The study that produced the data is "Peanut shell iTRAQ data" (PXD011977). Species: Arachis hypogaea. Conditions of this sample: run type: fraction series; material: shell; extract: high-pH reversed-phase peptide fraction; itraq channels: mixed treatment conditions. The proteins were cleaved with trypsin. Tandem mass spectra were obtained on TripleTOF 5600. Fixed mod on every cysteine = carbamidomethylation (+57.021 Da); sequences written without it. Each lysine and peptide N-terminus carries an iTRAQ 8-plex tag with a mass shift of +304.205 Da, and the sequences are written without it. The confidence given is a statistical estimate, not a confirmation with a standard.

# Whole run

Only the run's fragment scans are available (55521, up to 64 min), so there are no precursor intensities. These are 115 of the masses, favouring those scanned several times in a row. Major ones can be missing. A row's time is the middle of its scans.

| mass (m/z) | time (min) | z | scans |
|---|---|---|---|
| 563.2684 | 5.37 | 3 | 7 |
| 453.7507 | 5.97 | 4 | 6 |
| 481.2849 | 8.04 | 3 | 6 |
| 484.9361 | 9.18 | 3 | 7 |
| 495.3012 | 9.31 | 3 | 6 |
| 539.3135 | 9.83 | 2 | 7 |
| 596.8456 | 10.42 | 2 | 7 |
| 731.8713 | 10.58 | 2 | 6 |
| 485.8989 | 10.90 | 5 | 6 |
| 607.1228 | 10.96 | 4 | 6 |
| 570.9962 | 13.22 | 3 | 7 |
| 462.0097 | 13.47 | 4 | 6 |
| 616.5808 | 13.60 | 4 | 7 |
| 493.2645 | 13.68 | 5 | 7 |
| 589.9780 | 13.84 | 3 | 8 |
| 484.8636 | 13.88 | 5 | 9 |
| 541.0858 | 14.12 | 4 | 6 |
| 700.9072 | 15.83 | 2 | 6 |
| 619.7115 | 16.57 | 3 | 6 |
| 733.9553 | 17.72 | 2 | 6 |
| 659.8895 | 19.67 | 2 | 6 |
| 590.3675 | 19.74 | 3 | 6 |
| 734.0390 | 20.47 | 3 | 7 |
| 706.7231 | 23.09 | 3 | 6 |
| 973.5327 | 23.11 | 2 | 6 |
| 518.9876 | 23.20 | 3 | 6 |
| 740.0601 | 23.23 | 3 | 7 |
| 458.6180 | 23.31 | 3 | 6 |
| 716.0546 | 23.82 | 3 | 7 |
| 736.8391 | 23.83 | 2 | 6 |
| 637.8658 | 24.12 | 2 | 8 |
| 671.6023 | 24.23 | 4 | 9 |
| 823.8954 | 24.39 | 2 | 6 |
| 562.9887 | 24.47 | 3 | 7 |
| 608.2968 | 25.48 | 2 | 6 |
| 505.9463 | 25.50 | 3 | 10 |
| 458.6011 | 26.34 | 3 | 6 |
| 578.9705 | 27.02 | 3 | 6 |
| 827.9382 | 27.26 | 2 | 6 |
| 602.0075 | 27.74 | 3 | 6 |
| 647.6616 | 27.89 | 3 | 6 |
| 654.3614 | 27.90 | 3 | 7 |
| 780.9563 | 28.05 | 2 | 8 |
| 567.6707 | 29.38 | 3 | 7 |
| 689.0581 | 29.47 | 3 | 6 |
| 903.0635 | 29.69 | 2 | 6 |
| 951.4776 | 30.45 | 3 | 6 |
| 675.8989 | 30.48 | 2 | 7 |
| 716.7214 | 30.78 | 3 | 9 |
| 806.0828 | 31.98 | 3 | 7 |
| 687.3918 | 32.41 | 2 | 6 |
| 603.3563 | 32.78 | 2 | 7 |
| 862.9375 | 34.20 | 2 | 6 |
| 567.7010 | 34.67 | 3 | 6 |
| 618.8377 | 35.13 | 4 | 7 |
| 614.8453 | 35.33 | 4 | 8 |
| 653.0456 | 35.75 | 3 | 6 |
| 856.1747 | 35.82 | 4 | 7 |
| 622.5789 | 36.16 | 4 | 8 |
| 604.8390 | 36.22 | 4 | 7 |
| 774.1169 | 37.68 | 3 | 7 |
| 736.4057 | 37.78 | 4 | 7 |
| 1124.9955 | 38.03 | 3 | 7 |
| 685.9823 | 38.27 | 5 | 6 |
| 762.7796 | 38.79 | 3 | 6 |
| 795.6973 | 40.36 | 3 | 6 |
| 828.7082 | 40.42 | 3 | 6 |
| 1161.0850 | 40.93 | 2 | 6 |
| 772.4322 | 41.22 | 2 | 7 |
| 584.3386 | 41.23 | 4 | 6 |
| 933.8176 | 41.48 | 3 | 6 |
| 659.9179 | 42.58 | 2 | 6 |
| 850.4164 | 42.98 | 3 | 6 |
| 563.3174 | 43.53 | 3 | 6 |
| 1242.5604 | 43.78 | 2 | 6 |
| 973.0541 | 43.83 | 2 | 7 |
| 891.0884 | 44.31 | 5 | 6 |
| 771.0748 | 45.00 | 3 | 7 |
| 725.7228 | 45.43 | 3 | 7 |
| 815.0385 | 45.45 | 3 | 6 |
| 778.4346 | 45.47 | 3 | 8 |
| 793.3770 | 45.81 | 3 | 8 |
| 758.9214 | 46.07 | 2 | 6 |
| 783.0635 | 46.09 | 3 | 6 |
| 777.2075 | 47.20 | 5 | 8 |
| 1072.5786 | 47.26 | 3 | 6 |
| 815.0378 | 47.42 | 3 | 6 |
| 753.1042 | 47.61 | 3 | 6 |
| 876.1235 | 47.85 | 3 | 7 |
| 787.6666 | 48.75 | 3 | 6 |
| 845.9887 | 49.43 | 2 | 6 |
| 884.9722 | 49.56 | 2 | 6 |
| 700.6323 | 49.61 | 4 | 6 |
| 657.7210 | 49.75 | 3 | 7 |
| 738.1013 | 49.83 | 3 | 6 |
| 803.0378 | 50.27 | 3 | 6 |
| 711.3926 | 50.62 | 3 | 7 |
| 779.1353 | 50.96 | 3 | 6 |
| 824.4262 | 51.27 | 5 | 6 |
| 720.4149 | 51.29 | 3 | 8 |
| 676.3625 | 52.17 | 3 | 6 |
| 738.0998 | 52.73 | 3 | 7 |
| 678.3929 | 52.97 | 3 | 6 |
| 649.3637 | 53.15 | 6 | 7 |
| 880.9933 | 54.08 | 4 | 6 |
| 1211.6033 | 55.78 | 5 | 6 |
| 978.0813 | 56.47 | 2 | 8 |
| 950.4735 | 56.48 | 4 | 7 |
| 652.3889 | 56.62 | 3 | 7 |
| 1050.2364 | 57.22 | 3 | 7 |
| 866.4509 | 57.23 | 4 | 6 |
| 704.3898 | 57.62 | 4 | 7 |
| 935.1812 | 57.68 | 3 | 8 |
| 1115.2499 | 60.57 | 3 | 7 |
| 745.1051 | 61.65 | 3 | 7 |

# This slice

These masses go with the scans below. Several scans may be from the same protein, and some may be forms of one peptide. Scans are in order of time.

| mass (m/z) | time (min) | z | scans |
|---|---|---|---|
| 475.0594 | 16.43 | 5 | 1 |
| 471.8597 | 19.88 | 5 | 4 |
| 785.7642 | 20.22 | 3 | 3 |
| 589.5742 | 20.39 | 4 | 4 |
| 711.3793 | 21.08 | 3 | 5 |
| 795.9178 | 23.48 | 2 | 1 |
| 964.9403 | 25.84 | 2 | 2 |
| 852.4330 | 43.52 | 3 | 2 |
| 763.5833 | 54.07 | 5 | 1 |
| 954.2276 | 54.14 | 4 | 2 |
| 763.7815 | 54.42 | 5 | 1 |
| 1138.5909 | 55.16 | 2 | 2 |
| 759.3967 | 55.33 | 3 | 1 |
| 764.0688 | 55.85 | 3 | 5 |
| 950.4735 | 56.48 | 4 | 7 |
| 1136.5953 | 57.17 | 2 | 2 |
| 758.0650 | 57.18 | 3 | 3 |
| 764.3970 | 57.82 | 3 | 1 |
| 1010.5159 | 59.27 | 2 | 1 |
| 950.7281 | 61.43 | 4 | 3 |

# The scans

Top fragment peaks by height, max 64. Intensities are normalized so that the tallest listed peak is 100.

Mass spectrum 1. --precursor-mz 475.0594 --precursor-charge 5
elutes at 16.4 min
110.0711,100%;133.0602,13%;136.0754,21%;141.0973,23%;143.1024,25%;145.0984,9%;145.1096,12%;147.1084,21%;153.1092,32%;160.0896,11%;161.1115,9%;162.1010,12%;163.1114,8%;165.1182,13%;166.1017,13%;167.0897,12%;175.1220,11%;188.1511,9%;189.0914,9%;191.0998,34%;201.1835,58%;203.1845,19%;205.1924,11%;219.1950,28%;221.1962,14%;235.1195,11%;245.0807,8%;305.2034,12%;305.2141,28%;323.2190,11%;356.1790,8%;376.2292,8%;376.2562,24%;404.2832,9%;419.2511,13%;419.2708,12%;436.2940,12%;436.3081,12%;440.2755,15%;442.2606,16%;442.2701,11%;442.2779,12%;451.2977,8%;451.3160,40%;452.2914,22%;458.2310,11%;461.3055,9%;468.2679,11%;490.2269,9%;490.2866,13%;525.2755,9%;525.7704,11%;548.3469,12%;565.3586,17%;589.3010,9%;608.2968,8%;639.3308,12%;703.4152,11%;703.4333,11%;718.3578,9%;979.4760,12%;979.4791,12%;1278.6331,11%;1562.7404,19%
Putative peptide: HM[+15.9949]EGFGVHTYTLLNK (prob. 0.99)
Fragment annotation: 110.0711 [immonium H] | 136.0754 [immonium Y] | 305.2141 [tag ion] | 442.2701 [b1] | 451.3160 [y1] | 490.2269 [b6^2+] | 565.3586 [y2] | 589.3010 [b2] | 608.2968 [b8^2+] | 718.3578 [b3] | 979.4760 [b6] | 1562.7404 [b11-H2O]

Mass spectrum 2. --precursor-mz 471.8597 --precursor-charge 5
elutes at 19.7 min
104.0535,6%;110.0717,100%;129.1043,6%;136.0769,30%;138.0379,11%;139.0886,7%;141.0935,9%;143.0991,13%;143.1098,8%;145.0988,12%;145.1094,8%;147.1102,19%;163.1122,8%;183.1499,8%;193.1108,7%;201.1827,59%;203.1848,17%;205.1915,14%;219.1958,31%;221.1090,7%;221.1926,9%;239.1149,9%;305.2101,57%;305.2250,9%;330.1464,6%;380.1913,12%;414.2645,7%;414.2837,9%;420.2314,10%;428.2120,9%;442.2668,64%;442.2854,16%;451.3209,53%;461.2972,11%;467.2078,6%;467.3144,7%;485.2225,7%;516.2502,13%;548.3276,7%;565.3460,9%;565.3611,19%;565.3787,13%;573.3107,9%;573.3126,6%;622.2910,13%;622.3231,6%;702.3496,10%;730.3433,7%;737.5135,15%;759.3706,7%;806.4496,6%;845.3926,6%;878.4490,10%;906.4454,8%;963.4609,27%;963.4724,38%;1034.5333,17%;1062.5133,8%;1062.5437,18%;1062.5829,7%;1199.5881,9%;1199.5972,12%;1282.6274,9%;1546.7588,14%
Against scan 1, this peptide measures about 16.00 Da lighter. Recurring here: scan 1's b1, y1 and y2. Shifted by that mass: scan 1's b2 to 573.3126, b3 to 702.3496, b6 to 963.4609.
Putative peptide: HMEGFGVHTYTLLNK (prob. 0.99)
Fragment annotation: 104.0535 [immonium M] | 110.0717 [immonium H] | 136.0769 [immonium Y] | 239.1149 [int(HT)] | 305.2101 [tag ion] | 380.1913 [b4^2+] | 414.2837 [a1] | 442.2668 [b1] | 451.3209 [y1] | 548.3276 [y2-NH3] | 565.3611 [y2] | 573.3126 [b2] | 702.3496 [b3] | 759.3706 [b4] | 878.4490 [a5] | 906.4454 [b5] | 963.4609 [b6] | 1034.5333 [a7] | 1062.5437 [b7] | 1199.5972 [b8] | 1282.6274 [b9-H2O] | 1546.7588 [b11-H2O]

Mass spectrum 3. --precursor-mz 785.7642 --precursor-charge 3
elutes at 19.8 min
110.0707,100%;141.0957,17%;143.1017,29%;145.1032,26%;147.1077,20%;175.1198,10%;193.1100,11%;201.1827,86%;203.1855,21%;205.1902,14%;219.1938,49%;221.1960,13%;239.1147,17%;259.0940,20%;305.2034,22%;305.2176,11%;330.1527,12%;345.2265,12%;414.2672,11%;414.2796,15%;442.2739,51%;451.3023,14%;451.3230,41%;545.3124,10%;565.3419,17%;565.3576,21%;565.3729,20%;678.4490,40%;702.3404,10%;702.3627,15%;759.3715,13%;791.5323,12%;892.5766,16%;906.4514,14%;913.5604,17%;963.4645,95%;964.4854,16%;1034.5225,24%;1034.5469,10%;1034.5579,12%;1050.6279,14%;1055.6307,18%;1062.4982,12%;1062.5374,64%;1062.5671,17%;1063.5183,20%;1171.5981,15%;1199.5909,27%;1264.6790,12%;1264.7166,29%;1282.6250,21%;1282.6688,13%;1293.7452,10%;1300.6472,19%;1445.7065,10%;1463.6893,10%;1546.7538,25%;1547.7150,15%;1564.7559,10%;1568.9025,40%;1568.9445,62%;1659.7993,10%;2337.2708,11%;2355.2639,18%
Same neutral mass as scan 2, at another charge and at about the same time. Shared peaks include that scan's b3, b4, b5, b6, b7, b8, y1 and y2.
Putative peptide: HMEGFGVHTYTLLNK (prob. 0.99)
Fragment annotation: 110.0707 [immonium H] | 239.1147 [int(HT)] | 414.2796 [a1] | 442.2739 [b1] | 451.3230 [y1] | 545.3124 [a2] | 565.3576 [y2] | 678.4490 [y3] | 702.3627 [b3] | 759.3715 [b4] | 791.5323 [y4] | 892.5766 [y5] | 906.4514 [b5] | 963.4645 [b6] | 1034.5469 [a7] | 1055.6307 [y6] | 1062.5374 [b7] | 1171.5981 [a8] | 1199.5909 [b8] | 1282.6250 [b9-H2O] | 1293.7452 [y8] | 1300.6472 [b9] | 1445.7065 [b10-H2O] | 1463.6893 [b10] | 1546.7538 [b11-H2O] | 1564.7559 [b11] | 1659.7993 [b12-H2O]

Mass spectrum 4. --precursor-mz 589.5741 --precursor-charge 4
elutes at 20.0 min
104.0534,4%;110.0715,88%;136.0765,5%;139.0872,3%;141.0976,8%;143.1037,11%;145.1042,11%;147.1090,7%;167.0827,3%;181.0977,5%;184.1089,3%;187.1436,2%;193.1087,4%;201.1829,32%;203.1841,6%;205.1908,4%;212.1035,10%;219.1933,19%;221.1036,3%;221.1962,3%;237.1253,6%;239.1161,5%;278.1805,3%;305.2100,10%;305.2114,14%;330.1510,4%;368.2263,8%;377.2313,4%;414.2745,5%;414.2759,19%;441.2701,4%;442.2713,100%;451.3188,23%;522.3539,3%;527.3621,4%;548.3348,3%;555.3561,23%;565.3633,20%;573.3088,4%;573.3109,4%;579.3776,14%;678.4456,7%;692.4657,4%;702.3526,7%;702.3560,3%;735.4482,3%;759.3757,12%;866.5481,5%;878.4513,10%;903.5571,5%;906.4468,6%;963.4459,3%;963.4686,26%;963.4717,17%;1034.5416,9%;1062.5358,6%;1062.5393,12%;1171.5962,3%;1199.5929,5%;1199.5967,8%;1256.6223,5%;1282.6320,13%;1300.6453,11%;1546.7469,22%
Same neutral mass as scan 3, in a different charge state and at about the same time. Recurring here: scan 3's b5, b6, b7, b8, b9, y1, y2 and y3.
Putative peptide: HMEGFGVHTYTLLNK (prob. 0.99)
Fragment annotation: 104.0534 [immonium M] | 110.0715 [immonium H] | 136.0765 [immonium Y] | 221.1036 [int(HT-H2O)] | 239.1161 [int(HT)] | 305.2114 [tag ion] | 414.2759 [a1] | 442.2713 [b1] | 451.3188 [y1] | 548.3348 [y2-NH3] | 565.3633 [y2] | 573.3109 [b2] | 678.4456 [y3] | 702.3560 [b3] | 759.3757 [b4] | 878.4513 [a5] | 906.4468 [b5] | 963.4686 [b6] | 1034.5416 [a7] | 1062.5358 [b7] | 1171.5962 [a8] | 1199.5929 [b8] | 1282.6320 [b9-H2O] | 1300.6453 [b9] | 1546.7469 [b11-H2O]

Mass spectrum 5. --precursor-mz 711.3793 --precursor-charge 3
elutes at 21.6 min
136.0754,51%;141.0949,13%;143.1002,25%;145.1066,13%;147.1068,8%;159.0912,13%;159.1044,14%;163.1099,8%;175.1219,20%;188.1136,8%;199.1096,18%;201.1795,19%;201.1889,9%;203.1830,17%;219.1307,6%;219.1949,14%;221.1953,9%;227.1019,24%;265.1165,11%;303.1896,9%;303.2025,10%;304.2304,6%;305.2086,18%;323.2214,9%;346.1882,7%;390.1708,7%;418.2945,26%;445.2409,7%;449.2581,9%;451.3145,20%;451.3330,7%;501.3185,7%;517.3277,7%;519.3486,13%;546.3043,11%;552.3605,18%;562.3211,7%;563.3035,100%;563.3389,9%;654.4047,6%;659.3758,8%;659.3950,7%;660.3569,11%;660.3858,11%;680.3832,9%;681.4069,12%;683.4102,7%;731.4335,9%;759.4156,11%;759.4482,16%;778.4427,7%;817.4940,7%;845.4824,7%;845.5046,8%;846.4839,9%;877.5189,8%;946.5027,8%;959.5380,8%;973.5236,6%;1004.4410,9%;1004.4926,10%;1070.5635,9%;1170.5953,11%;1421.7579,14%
Putative peptide: SGNPVWNNNSVLTVGNR (prob. 0.99)
Fragment annotation: 159.0912 [immonium W] | 175.1219 [y1] | 305.2086 [tag ion] | 346.1882 [y3] | 449.2581 [b2] | 546.3043 [y5] | 563.3035 [b3] | 659.3758 [y6] | 660.3569 [b4] | 731.4335 [a5] | 759.4156 [b5] | 845.4824 [y8] | 959.5380 [y9] | 1170.5953 [y11-NH3]

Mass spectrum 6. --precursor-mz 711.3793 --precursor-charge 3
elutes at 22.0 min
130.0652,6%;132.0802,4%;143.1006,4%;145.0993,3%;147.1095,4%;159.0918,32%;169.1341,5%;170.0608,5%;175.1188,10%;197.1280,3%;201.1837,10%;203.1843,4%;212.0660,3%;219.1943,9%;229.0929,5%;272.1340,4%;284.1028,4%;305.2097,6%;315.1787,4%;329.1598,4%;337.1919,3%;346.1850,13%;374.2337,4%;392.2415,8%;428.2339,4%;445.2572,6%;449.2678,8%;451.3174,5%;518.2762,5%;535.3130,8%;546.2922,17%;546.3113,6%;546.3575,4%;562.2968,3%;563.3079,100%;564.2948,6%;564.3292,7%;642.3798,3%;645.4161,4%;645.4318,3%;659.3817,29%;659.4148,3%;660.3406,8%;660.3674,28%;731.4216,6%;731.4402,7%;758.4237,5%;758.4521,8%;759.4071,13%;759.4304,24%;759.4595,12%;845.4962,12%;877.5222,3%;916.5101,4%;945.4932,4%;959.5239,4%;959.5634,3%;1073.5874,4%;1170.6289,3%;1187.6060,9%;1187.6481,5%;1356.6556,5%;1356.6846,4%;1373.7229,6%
The same precursor as scan 5 and at about the same time. Shared peaks include that scan's b4, b5, y1, y3, y5, y6, y8 and y9.
Putative peptide: SGNPVWNNNSVLTVGNR (prob. 0.99)
Fragment annotation: 159.0918 [immonium W] | 169.1341 [int(PV-CO)] | 175.1188 [y1] | 197.1280 [int(PV)] | 229.0929 [int(NN)] | 272.1340 [y2-NH3] | 329.1598 [y3-NH3] | 346.1850 [y3] | 392.2415 [b1] | 445.2572 [y4] | 449.2678 [b2] | 535.3130 [a3] | 546.2922 [y5] | 563.3079 [b3] | 659.3817 [y6] | 660.3674 [b4] | 731.4402 [a5] | 758.4521 [y7] | 759.4304 [b5] | 845.4962 [y8] | 945.4932 [b6] | 959.5239 [y9] | 1073.5874 [y10] | 1187.6060 [y11] | 1356.6556 [b10-H2O]

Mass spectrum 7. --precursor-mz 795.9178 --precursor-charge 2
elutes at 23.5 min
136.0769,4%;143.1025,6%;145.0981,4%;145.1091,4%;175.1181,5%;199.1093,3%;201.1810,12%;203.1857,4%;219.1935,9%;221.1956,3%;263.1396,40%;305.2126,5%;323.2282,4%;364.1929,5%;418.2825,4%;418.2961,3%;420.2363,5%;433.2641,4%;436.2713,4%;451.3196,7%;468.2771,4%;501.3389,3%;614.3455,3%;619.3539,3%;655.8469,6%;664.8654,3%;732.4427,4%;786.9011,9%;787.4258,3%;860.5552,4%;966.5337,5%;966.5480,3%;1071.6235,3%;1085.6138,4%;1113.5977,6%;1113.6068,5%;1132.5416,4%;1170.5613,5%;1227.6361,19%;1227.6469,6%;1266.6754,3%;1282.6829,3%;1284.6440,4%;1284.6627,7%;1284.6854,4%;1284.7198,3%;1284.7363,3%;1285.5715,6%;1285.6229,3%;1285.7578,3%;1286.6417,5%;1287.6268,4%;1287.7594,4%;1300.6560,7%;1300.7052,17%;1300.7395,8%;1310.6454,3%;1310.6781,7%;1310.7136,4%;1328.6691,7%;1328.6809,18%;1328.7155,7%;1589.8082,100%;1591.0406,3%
Putative peptide: YRPSSAFNTPF (prob. 0.99)
Fragment annotation: 136.0769 [immonium Y] | 263.1396 [y2] | 305.2126 [tag ion] | 468.2771 [b1] | 655.8469 [b9-H2O^2+] | 966.5337 [b6] | 1085.6138 [a7] | 1113.5977 [b7] | 1227.6469 [b8] | 1310.6781 [b9-H2O]

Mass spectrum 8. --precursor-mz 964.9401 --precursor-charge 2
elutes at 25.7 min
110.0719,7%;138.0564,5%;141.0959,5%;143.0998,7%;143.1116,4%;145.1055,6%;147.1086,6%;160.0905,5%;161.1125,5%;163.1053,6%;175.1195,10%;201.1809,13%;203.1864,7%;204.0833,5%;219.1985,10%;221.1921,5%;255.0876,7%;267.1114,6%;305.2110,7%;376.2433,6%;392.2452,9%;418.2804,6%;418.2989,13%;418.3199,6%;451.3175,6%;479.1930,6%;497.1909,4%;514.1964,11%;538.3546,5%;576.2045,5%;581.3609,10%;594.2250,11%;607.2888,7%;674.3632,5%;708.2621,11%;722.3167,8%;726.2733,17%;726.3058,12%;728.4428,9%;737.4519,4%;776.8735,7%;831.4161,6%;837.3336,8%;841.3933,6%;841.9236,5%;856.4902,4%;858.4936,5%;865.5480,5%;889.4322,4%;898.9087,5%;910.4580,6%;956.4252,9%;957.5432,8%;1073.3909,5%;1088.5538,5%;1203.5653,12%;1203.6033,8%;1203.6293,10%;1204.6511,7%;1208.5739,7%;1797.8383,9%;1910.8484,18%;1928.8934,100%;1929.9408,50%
Putative peptide: LYFQTMDPDHEDN (prob. 0.99)
Fragment annotation: 110.0719 [immonium H] | 305.2110 [tag ion] | 418.2989 [b1] | 479.1930 [int(PDHE)] | 514.1964 [y4] | 581.3609 [b2] | 708.2621 [y6-H2O] | 726.2733 [y6] | 728.4428 [b3] | 776.8735 [b10^2+] | 841.3933 [b11^2+] | 856.4902 [b4] | 898.9087 [b12^2+] | 956.4252 [p-NH3^2+] | 957.5432 [b5] | 1073.3909 [y9] | 1088.5538 [b6] | 1203.6033 [b7]

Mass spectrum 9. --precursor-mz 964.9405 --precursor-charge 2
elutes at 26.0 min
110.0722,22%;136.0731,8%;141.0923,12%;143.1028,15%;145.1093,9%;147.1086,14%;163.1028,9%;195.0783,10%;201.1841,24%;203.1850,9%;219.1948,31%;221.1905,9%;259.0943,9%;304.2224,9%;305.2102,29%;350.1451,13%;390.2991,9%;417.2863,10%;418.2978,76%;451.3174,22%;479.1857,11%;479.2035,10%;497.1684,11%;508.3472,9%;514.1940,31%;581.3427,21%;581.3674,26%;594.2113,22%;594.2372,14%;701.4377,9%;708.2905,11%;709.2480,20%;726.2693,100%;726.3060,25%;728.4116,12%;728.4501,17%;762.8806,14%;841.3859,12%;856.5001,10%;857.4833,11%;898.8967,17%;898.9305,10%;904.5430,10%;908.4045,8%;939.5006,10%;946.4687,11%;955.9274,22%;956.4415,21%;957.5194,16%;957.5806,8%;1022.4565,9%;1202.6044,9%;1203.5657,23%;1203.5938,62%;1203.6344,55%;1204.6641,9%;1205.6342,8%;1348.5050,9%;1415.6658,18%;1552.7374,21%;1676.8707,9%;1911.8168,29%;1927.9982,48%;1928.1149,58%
Same precursor as scan 8 and at about the same time. Shared peaks include scan 8's b1, b2, b4, b7, b11^2+, b12^2+, y4 and y6.
Putative peptide: LYFQTMDPDHEDN (prob. 0.99)
Fragment annotation: 110.0722 [immonium H] | 136.0731 [immonium Y] | 305.2102 [tag ion] | 350.1451 [int(PDH)] | 390.2991 [a1] | 418.2978 [b1] | 479.1857 [int(PDHE)] | 497.1684 [y4-NH3] | 514.1940 [y4] | 581.3674 [b2] | 594.2113 [int(PDHED)] | 709.2480 [y6-NH3] | 726.2693 [y6] | 841.3859 [b11^2+] | 856.5001 [b4] | 898.8967 [b12^2+] | 955.9274 [p-H2O^2+] | 957.5194 [b5] | 1203.5938 [b7] | 1348.5050 [y11] | 1415.6658 [b9] | 1552.7374 [b10]

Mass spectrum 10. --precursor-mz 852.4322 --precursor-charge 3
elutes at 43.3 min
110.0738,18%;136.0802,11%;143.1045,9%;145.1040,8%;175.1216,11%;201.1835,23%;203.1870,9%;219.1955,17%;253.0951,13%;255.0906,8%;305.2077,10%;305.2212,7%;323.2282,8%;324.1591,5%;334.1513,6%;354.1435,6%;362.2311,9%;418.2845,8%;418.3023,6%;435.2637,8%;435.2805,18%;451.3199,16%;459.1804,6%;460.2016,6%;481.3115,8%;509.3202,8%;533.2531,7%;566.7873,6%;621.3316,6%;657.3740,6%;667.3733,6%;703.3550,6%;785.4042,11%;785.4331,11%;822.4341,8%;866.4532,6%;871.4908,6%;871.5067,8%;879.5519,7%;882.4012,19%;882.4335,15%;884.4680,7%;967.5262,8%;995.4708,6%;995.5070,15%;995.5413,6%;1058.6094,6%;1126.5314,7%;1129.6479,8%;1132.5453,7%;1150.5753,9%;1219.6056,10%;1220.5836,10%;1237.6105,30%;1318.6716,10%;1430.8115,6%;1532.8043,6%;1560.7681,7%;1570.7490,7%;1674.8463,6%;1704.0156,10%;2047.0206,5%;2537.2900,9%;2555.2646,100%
Putative peptide: GFFEVTHDVSHLTCADFLR (prob. 0.99)
Fragment annotation: 110.0738 [immonium H] | 175.1216 [y1] | 362.2311 [b1] | 435.2637 [y3] | 481.3115 [a2] | 566.7873 [y9^2+] | 621.3316 [y5] | 703.3550 [b10-H2O^2+] | 785.4042 [b4] | 882.4012 [y7] | 884.4680 [b5] | 967.5262 [b6-H2O] | 995.5070 [y8] | 1132.5453 [y9] | 1219.6056 [y10] | 1237.6105 [b8] | 1318.6716 [y11] | 1560.7681 [b11] | 1570.7490 [y13] | 2555.2646 [p]

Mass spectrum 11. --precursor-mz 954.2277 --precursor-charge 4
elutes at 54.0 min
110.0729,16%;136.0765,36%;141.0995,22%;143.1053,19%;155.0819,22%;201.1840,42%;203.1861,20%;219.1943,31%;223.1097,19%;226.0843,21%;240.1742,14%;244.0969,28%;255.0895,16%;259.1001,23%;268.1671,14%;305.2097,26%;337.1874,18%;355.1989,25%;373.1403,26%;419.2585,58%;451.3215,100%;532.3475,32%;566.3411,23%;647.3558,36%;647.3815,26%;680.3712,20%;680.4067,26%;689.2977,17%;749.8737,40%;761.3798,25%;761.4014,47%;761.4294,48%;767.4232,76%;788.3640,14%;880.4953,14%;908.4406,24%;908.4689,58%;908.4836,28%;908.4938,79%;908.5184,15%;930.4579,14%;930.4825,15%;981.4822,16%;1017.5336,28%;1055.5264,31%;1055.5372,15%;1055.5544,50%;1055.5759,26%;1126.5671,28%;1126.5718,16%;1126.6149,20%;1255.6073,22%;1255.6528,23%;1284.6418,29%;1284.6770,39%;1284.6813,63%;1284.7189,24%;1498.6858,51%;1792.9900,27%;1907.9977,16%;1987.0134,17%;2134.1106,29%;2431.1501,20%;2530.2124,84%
Putative peptide: NIDNFFAENEMLAFSM[+15.9949]HVVPGISYSNDK (prob. 0.50) / NIDNFFAENEM[+15.9949]LAFSMHVVPGISYSNDK (prob. 0.45)
Fragment annotation, taking the likeliest candidate: 110.0729 [immonium H] | 136.0765 [immonium Y] | 155.0819 [int(PG)] | 268.1671 [int(PGI)] | 355.1989 [int(PGIS)] | 419.2585 [b1] | 451.3215 [y1] | 532.3475 [b2] | 566.3411 [y2] | 647.3558 [b3] | 761.4014 [b4] | 767.4232 [y4] | 908.4836 [b5] | 930.4825 [y5] | 1017.5336 [y6] | 1055.5544 [b6] | 1126.5718 [b7] | 1255.6073 [b8] | 1284.6770 [y9] | 1498.6858 [b10] | 2431.1501 [b18] | 2530.2124 [b19]

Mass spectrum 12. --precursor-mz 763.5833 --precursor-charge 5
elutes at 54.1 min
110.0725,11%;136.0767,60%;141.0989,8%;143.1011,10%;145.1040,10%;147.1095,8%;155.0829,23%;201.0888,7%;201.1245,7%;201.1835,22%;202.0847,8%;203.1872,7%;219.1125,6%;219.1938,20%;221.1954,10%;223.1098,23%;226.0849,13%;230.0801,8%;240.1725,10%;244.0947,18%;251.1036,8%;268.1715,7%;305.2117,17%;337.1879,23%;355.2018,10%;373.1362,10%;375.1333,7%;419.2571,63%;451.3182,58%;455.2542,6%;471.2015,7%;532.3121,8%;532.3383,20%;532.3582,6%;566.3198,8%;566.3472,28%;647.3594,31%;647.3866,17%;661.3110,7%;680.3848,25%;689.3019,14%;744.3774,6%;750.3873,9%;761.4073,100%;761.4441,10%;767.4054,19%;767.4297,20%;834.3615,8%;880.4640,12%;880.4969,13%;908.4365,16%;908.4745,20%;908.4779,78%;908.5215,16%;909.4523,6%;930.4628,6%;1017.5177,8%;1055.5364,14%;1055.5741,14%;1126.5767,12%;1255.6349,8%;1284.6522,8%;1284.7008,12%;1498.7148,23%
Putative peptide: NIDNFFAENEMLAFSM[+15.9949]HVVPGISYSNDK (prob. 0.55) / NIDNFFAENEM[+15.9949]LAFSMHVVPGISYSNDK (prob. 0.45)
Fragment annotation, taking the likeliest candidate: 110.0725 [immonium H] | 136.0767 [immonium Y] | 155.0829 [int(PG)] | 201.0888 [int(AE)] | 201.1245 [int(IS)] | 219.1125 [int(FA)] | 223.1098 [int(SY-CO)] | 244.0947 [int(EN)] | 251.1036 [int(SY)] | 305.2117 [tag ion] | 373.1362 [int(ENE)] | 375.1333 [int(NEM)] | 419.2571 [b1] | 451.3182 [y1] | 471.2015 [int(SM[+15.9949]HV)] | 532.3383 [b2] | 566.3472 [y2] | 647.3594 [b3] | 680.3848 [y3] | 744.3774 [b4-NH3] | 750.3873 [y4-NH3] | 761.4073 [b4] | 767.4297 [y4] | 908.4779 [b5] | 1017.5177 [y6] | 1055.5364 [b6] | 1126.5767 [b7] | 1255.6349 [b8] | 1284.6522 [y9] | 1498.7148 [b10]

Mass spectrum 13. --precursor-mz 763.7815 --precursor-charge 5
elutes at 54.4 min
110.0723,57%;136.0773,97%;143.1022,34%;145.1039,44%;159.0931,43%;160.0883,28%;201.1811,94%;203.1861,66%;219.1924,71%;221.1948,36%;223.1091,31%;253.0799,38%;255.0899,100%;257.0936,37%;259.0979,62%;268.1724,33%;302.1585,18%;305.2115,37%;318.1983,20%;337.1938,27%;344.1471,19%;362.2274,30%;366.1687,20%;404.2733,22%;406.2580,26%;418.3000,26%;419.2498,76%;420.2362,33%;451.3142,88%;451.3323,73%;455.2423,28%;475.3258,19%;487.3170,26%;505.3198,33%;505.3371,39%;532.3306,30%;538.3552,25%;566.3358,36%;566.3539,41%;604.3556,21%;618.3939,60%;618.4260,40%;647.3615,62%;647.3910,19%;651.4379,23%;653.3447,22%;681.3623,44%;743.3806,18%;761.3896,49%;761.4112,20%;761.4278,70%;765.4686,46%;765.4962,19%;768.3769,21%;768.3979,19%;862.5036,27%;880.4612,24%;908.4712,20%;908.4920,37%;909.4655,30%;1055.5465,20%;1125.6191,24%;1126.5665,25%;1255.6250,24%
Putative peptide: NIDNFFAENEM[+15.9949]LAFSMHVVPGISYSN[+0.9840]DK (prob. 0.40) / NIDNFFAENEMLAFSM[+15.9949]HVVPGISYSN[+0.9840]DK (prob. 0.35) / NIDNFFAENEMLAFSMHVVP[+15.9949]GISYSN[+0.9840]DK (prob. 0.10)
Fragment annotation, taking the likeliest candidate: 110.0723 [immonium H] | 136.0773 [immonium Y] | 305.2115 [tag ion] | 419.2498 [b1] | 451.3142 [y1] | 532.3306 [b2] | 566.3539 [y2] | 647.3615 [b3] | 681.3623 [y3] | 743.3806 [b4-H2O] | 761.4112 [b4] | 768.3979 [y4] | 908.4712 [b5] | 1055.5465 [b6] | 1126.5665 [b7] | 1255.6250 [b8]

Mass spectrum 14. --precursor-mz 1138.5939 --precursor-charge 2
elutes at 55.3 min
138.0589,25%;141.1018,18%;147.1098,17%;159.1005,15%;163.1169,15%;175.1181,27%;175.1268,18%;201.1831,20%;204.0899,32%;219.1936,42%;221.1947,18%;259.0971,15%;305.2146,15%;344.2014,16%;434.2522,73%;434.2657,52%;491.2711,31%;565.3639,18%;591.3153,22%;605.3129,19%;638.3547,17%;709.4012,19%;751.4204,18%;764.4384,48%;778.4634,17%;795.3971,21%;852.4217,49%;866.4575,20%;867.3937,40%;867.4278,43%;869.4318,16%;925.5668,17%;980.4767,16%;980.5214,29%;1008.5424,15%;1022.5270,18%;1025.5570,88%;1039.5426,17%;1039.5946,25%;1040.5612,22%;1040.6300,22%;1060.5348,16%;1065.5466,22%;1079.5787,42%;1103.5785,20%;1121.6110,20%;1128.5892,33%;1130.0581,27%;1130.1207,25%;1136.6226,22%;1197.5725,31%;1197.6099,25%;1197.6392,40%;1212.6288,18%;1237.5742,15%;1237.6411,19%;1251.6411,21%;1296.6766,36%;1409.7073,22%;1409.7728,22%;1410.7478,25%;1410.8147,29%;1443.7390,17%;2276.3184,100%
Putative peptide: EGNFDLVGN[+0.9840]NFPVFFVR (prob. 0.98)
Fragment annotation: 175.1181 [y1] | 305.2146 [tag ion] | 434.2522 [b1] | 491.2711 [b2] | 605.3129 [b3] | 764.4384 [y6] | 867.4278 [b5] | 1008.5424 [y8-NH3] | 1025.5570 [y8] | 1079.5787 [b7] | 1130.0581 [p-NH3^2+] | 1197.6099 [y10] | 1296.6766 [y11] | 1409.7728 [y12]

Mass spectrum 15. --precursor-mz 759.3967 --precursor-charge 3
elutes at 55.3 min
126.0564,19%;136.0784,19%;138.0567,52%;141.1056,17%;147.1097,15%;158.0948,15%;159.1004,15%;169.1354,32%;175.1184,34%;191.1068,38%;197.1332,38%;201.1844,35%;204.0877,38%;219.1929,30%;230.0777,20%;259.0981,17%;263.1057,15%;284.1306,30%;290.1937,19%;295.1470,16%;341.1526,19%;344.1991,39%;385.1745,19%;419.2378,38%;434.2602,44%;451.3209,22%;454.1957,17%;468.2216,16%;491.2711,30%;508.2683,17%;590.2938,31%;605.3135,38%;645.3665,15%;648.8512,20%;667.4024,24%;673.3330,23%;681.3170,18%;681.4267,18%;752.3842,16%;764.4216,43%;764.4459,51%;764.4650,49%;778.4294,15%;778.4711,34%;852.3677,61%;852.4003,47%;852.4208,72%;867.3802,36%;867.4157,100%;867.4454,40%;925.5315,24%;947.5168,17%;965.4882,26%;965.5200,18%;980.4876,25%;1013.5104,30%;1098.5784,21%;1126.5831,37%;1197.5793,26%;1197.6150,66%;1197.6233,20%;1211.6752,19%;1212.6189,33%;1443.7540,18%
Putative peptide: EGNFDLVGNN[+0.9840]FPVFFVR (prob. 0.20) / EGNFDLVGN[+0.9840]NFPVFFVR (prob. 0.20)
Fragment annotation, taking the likeliest candidate: 158.0948 [y1-NH3] | 175.1184 [y1] | 344.1991 [int(FPV)] | 434.2602 [b1] | 491.2711 [b2] | 605.3135 [b3] | 648.8512 [y11^2+] | 667.4024 [y5] | 752.3842 [b4] | 764.4459 [y6] | 867.4157 [b5] | 980.4876 [b6] | 1197.6150 [y10]

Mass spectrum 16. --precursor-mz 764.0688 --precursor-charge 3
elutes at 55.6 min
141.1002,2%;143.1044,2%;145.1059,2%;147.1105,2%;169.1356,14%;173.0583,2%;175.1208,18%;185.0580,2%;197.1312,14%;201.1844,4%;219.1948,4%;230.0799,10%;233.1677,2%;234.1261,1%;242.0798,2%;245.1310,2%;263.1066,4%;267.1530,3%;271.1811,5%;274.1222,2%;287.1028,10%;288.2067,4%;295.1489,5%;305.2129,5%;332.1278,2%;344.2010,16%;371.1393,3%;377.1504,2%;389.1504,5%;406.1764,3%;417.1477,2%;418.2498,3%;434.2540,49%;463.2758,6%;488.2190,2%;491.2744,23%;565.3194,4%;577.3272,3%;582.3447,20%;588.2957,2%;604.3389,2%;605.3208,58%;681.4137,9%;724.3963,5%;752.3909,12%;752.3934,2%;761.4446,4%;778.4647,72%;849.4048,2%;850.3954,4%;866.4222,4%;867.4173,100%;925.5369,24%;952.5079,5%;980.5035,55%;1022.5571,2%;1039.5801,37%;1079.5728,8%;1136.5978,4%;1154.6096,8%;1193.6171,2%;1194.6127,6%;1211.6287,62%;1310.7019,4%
Putative peptide: EGNFDLVGN[+0.9840]NFPVFFIR (prob. 0.98)
Fragment annotation: 169.1356 [int(PV-CO)] | 173.0583 [int(GN[+0.9840])] | 175.1208 [y1] | 197.1312 [int(PV)] | 230.0799 [int(N[+0.9840]N)] | 245.1310 [int(FP)] | 263.1066 [int(FD)] | 267.1530 [int(FF-CO)] | 271.1811 [y2-NH3] | 287.1028 [int(GN[+0.9840]N)] | 288.2067 [y2] | 295.1489 [int(FF)] | 305.2129 [tag ion] | 344.2010 [int(FPV)] | 377.1504 [int(NFD)] | 418.2498 [y3-NH3] | 434.2540 [b1] | 463.2758 [y7^2+] | 491.2744 [b2] | 565.3194 [y4-NH3] | 577.3272 [a3] | 582.3447 [y4] | 588.2957 [b3-NH3] | 605.3208 [b3] | 681.4137 [y5] | 724.3963 [a4] | 752.3909 [b4] | 761.4446 [y6-NH3] | 778.4647 [y6] | 849.4048 [b5-H2O] | 850.3954 [b5-NH3] | 867.4173 [b5] | 925.5369 [y7] | 952.5079 [a6] | 980.5035 [b6] | 1022.5571 [y8-NH3] | 1039.5801 [y8] | 1079.5728 [b7] | 1136.5978 [b8] | 1154.6096 [y9] | 1194.6127 [y10-NH3] | 1211.6287 [y10] | 1310.7019 [y11]

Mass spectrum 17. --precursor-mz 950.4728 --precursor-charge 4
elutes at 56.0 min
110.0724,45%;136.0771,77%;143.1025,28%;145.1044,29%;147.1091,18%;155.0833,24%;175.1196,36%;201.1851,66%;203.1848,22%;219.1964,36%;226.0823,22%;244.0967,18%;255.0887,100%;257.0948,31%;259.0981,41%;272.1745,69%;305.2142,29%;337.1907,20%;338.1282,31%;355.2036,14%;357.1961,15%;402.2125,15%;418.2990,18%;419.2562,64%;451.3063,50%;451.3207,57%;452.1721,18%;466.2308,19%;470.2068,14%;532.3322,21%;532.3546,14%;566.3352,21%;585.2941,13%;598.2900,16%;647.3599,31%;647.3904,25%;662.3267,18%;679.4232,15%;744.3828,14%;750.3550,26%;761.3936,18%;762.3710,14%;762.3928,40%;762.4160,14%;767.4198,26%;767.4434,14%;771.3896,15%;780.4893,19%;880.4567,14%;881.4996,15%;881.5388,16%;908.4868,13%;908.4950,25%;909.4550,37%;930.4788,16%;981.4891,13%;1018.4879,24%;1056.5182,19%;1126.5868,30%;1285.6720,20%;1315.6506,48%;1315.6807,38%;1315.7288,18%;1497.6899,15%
Putative peptide: NIDN[+0.9840]FFAENEMLAFSMHVVPGISYSNDK (prob. 0.90)
Fragment annotation: 110.0724 [immonium H] | 136.0771 [immonium Y] | 419.2562 [b1] | 451.3207 [y1] | 452.1721 [int(SYSN)] | 532.3322 [b2] | 566.3352 [y2] | 585.2941 [y8-H2O^2+] | 647.3599 [b3] | 662.3267 [y15^3+] | 744.3828 [b4-H2O] | 762.3928 [b4] | 767.4198 [y4] | 909.4550 [b5] | 930.4788 [y5] | 1056.5182 [b6]

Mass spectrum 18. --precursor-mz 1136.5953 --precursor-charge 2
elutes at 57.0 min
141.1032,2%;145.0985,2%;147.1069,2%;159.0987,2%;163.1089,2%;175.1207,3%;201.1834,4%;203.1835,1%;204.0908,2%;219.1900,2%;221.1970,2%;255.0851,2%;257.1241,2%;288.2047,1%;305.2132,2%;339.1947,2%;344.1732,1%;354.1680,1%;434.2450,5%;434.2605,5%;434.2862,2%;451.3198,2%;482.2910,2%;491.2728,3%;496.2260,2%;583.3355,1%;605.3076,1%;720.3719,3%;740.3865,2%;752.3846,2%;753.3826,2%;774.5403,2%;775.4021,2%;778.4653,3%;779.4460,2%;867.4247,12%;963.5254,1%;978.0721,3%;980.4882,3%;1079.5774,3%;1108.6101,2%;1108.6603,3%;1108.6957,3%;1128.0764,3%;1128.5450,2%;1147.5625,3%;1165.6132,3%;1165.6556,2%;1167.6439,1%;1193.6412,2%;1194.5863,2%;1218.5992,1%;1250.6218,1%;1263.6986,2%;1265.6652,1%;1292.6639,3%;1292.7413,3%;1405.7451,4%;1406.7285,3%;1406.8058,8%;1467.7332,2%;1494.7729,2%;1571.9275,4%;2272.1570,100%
Relative to scan 16, this peptide measures about 18.01 Da lighter. Shared peaks include scan 16's b3, b4, b5, b6, b7, y1, y2 and y6.
Putative peptide: EGNFDLVGNN[-17.0265]FPVFFIR (prob. 0.65) / EGNFDLVGN[-17.0265]NFPVFFIR (prob. 0.05)
Fragment annotation, taking the likeliest candidate: 175.1207 [y1] | 288.2047 [y2] | 305.2132 [tag ion] | 434.2605 [b1] | 491.2728 [b2] | 605.3076 [b3] | 752.3846 [b4] | 778.4653 [y6] | 867.4247 [b5] | 980.4882 [b6] | 1079.5774 [b7] | 1128.0764 [p-NH3^2+] | 1250.6218 [b9] | 1292.6639 [y11] | 1405.7451 [y12] | 2272.1570 [p]

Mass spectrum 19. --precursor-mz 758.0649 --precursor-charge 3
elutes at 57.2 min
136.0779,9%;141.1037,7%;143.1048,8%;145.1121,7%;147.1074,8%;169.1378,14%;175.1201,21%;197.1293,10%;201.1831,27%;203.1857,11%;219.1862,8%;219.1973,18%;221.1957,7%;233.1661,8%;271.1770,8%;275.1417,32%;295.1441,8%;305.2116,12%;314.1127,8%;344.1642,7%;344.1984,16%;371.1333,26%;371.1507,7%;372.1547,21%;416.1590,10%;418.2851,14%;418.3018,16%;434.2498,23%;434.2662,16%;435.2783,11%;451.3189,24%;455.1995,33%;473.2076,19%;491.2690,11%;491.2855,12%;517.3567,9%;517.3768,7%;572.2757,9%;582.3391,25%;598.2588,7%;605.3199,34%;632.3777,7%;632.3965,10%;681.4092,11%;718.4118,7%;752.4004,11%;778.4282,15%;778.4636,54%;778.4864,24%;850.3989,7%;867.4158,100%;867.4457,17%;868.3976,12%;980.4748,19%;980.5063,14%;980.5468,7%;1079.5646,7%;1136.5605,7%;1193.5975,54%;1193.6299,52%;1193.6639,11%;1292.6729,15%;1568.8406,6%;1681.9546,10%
Putative peptide: EGNFDLVGN[-17.0265]NFPVFFIR (prob. 0.35) / EGNFDLVGNN[-17.0265]FPVFFIR (prob. 0.35)
Fragment annotation, taking the likeliest candidate: 175.1201 [y1] | 271.1770 [y2-NH3] | 305.2116 [tag ion] | 344.1984 [int(FPV)] | 416.1590 [int(GN[-17.0265]NF)] | 434.2498 [b1] | 435.2783 [y3] | 491.2690 [b2] | 582.3391 [y4] | 605.3199 [b3] | 681.4092 [y5] | 752.4004 [b4] | 778.4636 [y6] | 850.3989 [b5-NH3] | 867.4158 [b5] | 980.5063 [b6] | 1079.5646 [b7] | 1193.5975 [y10] | 1292.6729 [y11]

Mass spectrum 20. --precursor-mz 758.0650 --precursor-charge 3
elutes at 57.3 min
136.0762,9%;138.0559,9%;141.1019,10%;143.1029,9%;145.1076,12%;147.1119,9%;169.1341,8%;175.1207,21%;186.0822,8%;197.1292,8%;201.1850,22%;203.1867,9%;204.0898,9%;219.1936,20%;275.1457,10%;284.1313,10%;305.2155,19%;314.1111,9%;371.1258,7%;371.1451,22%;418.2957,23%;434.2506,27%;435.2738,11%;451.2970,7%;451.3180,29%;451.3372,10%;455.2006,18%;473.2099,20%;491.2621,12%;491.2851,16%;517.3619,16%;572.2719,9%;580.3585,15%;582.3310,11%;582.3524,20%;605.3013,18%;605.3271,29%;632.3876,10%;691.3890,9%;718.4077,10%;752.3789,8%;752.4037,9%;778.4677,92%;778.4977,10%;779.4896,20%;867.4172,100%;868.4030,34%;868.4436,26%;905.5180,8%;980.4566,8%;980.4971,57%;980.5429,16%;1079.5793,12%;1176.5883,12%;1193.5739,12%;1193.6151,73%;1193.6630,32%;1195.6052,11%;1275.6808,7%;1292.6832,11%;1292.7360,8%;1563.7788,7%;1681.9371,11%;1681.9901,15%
Putative peptide: EGNFDLVGN[-17.0265]NFPVFFIR (prob. 0.35) / EGNFDLVGNN[-17.0265]FPVFFIR (prob. 0.35)
Fragment annotation, taking the likeliest candidate: 169.1341 [int(PV-CO)] | 175.1207 [y1] | 197.1292 [int(PV)] | 305.2155 [tag ion] | 434.2506 [b1] | 435.2738 [y3] | 491.2851 [b2] | 582.3310 [y4] | 605.3271 [b3] | 752.3789 [b4] | 778.4677 [y6] | 867.4172 [b5] | 980.4971 [b6] | 1079.5793 [b7] | 1176.5883 [y10-NH3] | 1193.6151 [y10] | 1292.6832 [y11]

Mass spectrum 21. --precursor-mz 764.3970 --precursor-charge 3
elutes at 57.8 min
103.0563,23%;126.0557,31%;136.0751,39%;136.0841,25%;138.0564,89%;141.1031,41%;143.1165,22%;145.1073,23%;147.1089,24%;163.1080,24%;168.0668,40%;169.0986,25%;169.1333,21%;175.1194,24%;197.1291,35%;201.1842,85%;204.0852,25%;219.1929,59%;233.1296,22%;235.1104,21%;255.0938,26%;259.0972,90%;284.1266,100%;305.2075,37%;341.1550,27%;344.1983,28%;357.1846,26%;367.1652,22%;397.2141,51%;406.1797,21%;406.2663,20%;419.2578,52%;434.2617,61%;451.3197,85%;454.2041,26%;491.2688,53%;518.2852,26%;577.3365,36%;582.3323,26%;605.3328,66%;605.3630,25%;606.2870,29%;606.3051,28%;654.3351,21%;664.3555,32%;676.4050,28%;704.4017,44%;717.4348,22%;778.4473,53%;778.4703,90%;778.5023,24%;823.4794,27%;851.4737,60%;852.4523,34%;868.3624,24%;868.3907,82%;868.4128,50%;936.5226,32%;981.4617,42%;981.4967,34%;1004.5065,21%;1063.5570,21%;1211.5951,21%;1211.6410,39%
Against scan 16, this peptide measures about 0.98 Da heavier. Recurring here: scan 16's b1, b2, y1, y4, y6 and y10. Shifted by that mass: scan 16's b3 to 606.3051, b5 to 868.3907, b6 to 981.4967.
Putative peptide: EGN[+0.9840]FDLVGNN[+0.9840]FPVFFIR (prob. 0.50) / EGN[+0.9840]FDLVGN[+0.9840]NFPVFFIR (prob. 0.45)
Fragment annotation, taking the likeliest candidate: 175.1194 [y1] | 406.2663 [a1] | 434.2617 [b1] | 491.2688 [b2] | 582.3323 [y4] | 606.3051 [b3] | 778.4703 [y6] | 868.3907 [b5] | 981.4967 [b6] | 1211.6410 [y10]

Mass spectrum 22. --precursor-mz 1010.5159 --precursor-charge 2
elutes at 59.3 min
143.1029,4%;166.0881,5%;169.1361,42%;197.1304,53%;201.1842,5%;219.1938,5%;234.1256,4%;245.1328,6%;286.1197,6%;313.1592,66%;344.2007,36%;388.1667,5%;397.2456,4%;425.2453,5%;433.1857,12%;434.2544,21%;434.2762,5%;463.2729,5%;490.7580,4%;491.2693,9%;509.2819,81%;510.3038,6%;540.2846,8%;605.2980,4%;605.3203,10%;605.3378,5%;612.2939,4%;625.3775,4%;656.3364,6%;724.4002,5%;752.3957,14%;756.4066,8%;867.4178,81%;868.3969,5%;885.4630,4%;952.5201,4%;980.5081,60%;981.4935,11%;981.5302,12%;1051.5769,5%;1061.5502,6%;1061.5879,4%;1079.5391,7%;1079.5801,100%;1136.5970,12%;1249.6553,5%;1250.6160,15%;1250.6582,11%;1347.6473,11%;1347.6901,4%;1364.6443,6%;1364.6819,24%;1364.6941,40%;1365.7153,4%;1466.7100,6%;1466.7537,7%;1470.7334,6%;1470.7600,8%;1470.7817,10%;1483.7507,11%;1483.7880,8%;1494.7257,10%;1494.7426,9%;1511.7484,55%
Relative to scan 14, the neutral mass is about 256.16 Da lighter. Shared peaks include that scan's b1, b2, b3, b5 and b7.
Putative peptide: EGNFDLVGNNFPVFF (prob. 0.99)
Fragment annotation: 166.0881 [y1] | 169.1361 [int(PV-CO)] | 197.1304 [int(PV)] | 313.1592 [y2] | 344.2007 [int(FPV)] | 433.1857 [int(GNNF)] | 434.2544 [b1] | 463.2729 [a2] | 491.2693 [b2] | 509.2819 [y4] | 605.3203 [b3] | 656.3364 [y5] | 724.4002 [a4] | 752.3957 [b4] | 867.4178 [b5] | 980.5081 [b6] | 1051.5769 [a7] | 1061.5502 [b7-H2O] | 1079.5801 [b7] | 1136.5970 [b8] | 1250.6160 [b9] | 1347.6473 [b10-NH3] | 1364.6819 [b10] | 1483.7507 [a11] | 1494.7257 [b11-NH3] | 1511.7484 [b11]

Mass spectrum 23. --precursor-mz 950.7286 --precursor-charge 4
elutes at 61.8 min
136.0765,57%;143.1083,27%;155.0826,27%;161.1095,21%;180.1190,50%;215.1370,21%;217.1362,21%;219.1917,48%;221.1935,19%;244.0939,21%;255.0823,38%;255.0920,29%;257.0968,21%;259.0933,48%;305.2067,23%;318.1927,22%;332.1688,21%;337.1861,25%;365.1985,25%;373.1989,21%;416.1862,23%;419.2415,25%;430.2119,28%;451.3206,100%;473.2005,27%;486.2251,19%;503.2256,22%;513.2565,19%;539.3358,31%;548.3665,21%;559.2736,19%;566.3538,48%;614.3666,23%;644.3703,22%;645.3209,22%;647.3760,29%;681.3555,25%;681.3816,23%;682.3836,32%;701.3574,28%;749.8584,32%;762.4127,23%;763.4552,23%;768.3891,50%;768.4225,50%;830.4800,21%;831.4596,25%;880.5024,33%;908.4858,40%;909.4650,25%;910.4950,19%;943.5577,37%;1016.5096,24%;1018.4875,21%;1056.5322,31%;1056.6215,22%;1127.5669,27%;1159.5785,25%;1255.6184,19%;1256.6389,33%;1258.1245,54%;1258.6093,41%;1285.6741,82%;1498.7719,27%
Putative peptide: NIDNFFAENEMLAFSMHVVPGISYSN[+0.9840]DK with an M+1 precursor (prob. 0.45) / NIDN[+0.9840]FFAENEMLAFSMHVVPGISYSN[+0.9840]DK (prob. 0.30)
Fragment annotation, taking the likeliest candidate: 136.0765 [immonium Y] | 451.3206 [y1] | 566.3538 [y2] | 647.3760 [b3] | 681.3816 [y3] | 682.3836 [y3 isotope] | 768.3891 [y4] | 908.4858 [b5] | 1018.4875 [y6] | 1127.5669 [y27^3+] | 1255.6184 [b8] | 1285.6741 [y9]

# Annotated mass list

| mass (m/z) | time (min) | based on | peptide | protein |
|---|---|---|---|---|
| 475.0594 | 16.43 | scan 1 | HM[+15.9949]EGFGVHTYTLLNK | Catalase (A0A445BRP0) |
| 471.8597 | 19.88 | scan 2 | HMEGFGVHTYTLLNK | Catalase (A0A445BRP0) |
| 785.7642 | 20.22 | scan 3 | HMEGFGVHTYTLLNK | Catalase (A0A445BRP0) |
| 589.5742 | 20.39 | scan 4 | HMEGFGVHTYTLLNK | Catalase (A0A445BRP0) |
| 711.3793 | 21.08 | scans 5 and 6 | SGNPVWNNNSVLTVGNR | Catalase (A0A445BRP0) |
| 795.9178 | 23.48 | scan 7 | YRPSSAFNTPF | Catalase (A0A445BRP0) |
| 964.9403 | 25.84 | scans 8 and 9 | LYFQTMDPDHEDN | Catalase (A0A445BRP0) |
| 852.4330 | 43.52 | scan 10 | GFFEVTHDVSHLTCADFLR | Catalase (A0A445BRP0) |
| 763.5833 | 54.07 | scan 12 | NIDNFFAENEMLAFSM[+15.9949]HVVPGISYSNDK (site uncertain) | Catalase (A0A445BRP0) |
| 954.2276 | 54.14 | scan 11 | NIDNFFAENEMLAFSM[+15.9949]HVVPGISYSNDK (site uncertain) | Catalase (A0A445BRP0) |
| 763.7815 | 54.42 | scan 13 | NIDNFFAENEM[+15.9949]LAFSMHVVPGISYSN[+0.9840]DK (site uncertain) | Catalase (A0A445BRP0) |
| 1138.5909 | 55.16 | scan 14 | EGNFDLVGN[+0.9840]NFPVFFVR | a variant or close relative of Catalase (A0A445BRP0) |
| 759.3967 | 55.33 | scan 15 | EGNFDLVGNN[+0.9840]FPVFFVR (only a guess) | a variant or close relative of Catalase (A0A445BRP0), if the peptide is right |
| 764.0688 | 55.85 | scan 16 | EGNFDLVGN[+0.9840]NFPVFFIR | Catalase (A0A445BRP0) |
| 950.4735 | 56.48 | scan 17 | NIDN[+0.9840]FFAENEMLAFSMHVVPGISYSNDK | Catalase (A0A445BRP0) |
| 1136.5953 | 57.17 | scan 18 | EGNFDLVGNN[-17.0265]FPVFFIR (uncertain) | Catalase (A0A445BRP0), if the peptide is right |
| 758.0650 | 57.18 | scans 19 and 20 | EGNFDLVGN[-17.0265]NFPVFFIR (only a guess) | Catalase (A0A445BRP0), if the peptide is right |
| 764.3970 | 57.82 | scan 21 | EGN[+0.9840]FDLVGNN[+0.9840]FPVFFIR (site uncertain) | Catalase (A0A445BRP0) |
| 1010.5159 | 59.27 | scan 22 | EGNFDLVGNNFPVFF | Catalase (A0A445BRP0) |
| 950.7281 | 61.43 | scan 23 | NIDNFFAENEMLAFSMHVVPGISYSN[+0.9840]DK with an M+1 precursor (only a guess) | Catalase (A0A445BRP0), if the peptide is right |

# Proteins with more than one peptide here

- Scans 1, 2, 3, 4, 5, 6, 7, 8, 9, 10, 11, 12, 13, 14, 16, 17, 21 and 22: 9 peptides of Catalase (Ahy_A08g037744, A0A445BRP0) or of its close relatives. Scans 15, 18, 19, 20 and 23 may belong here too.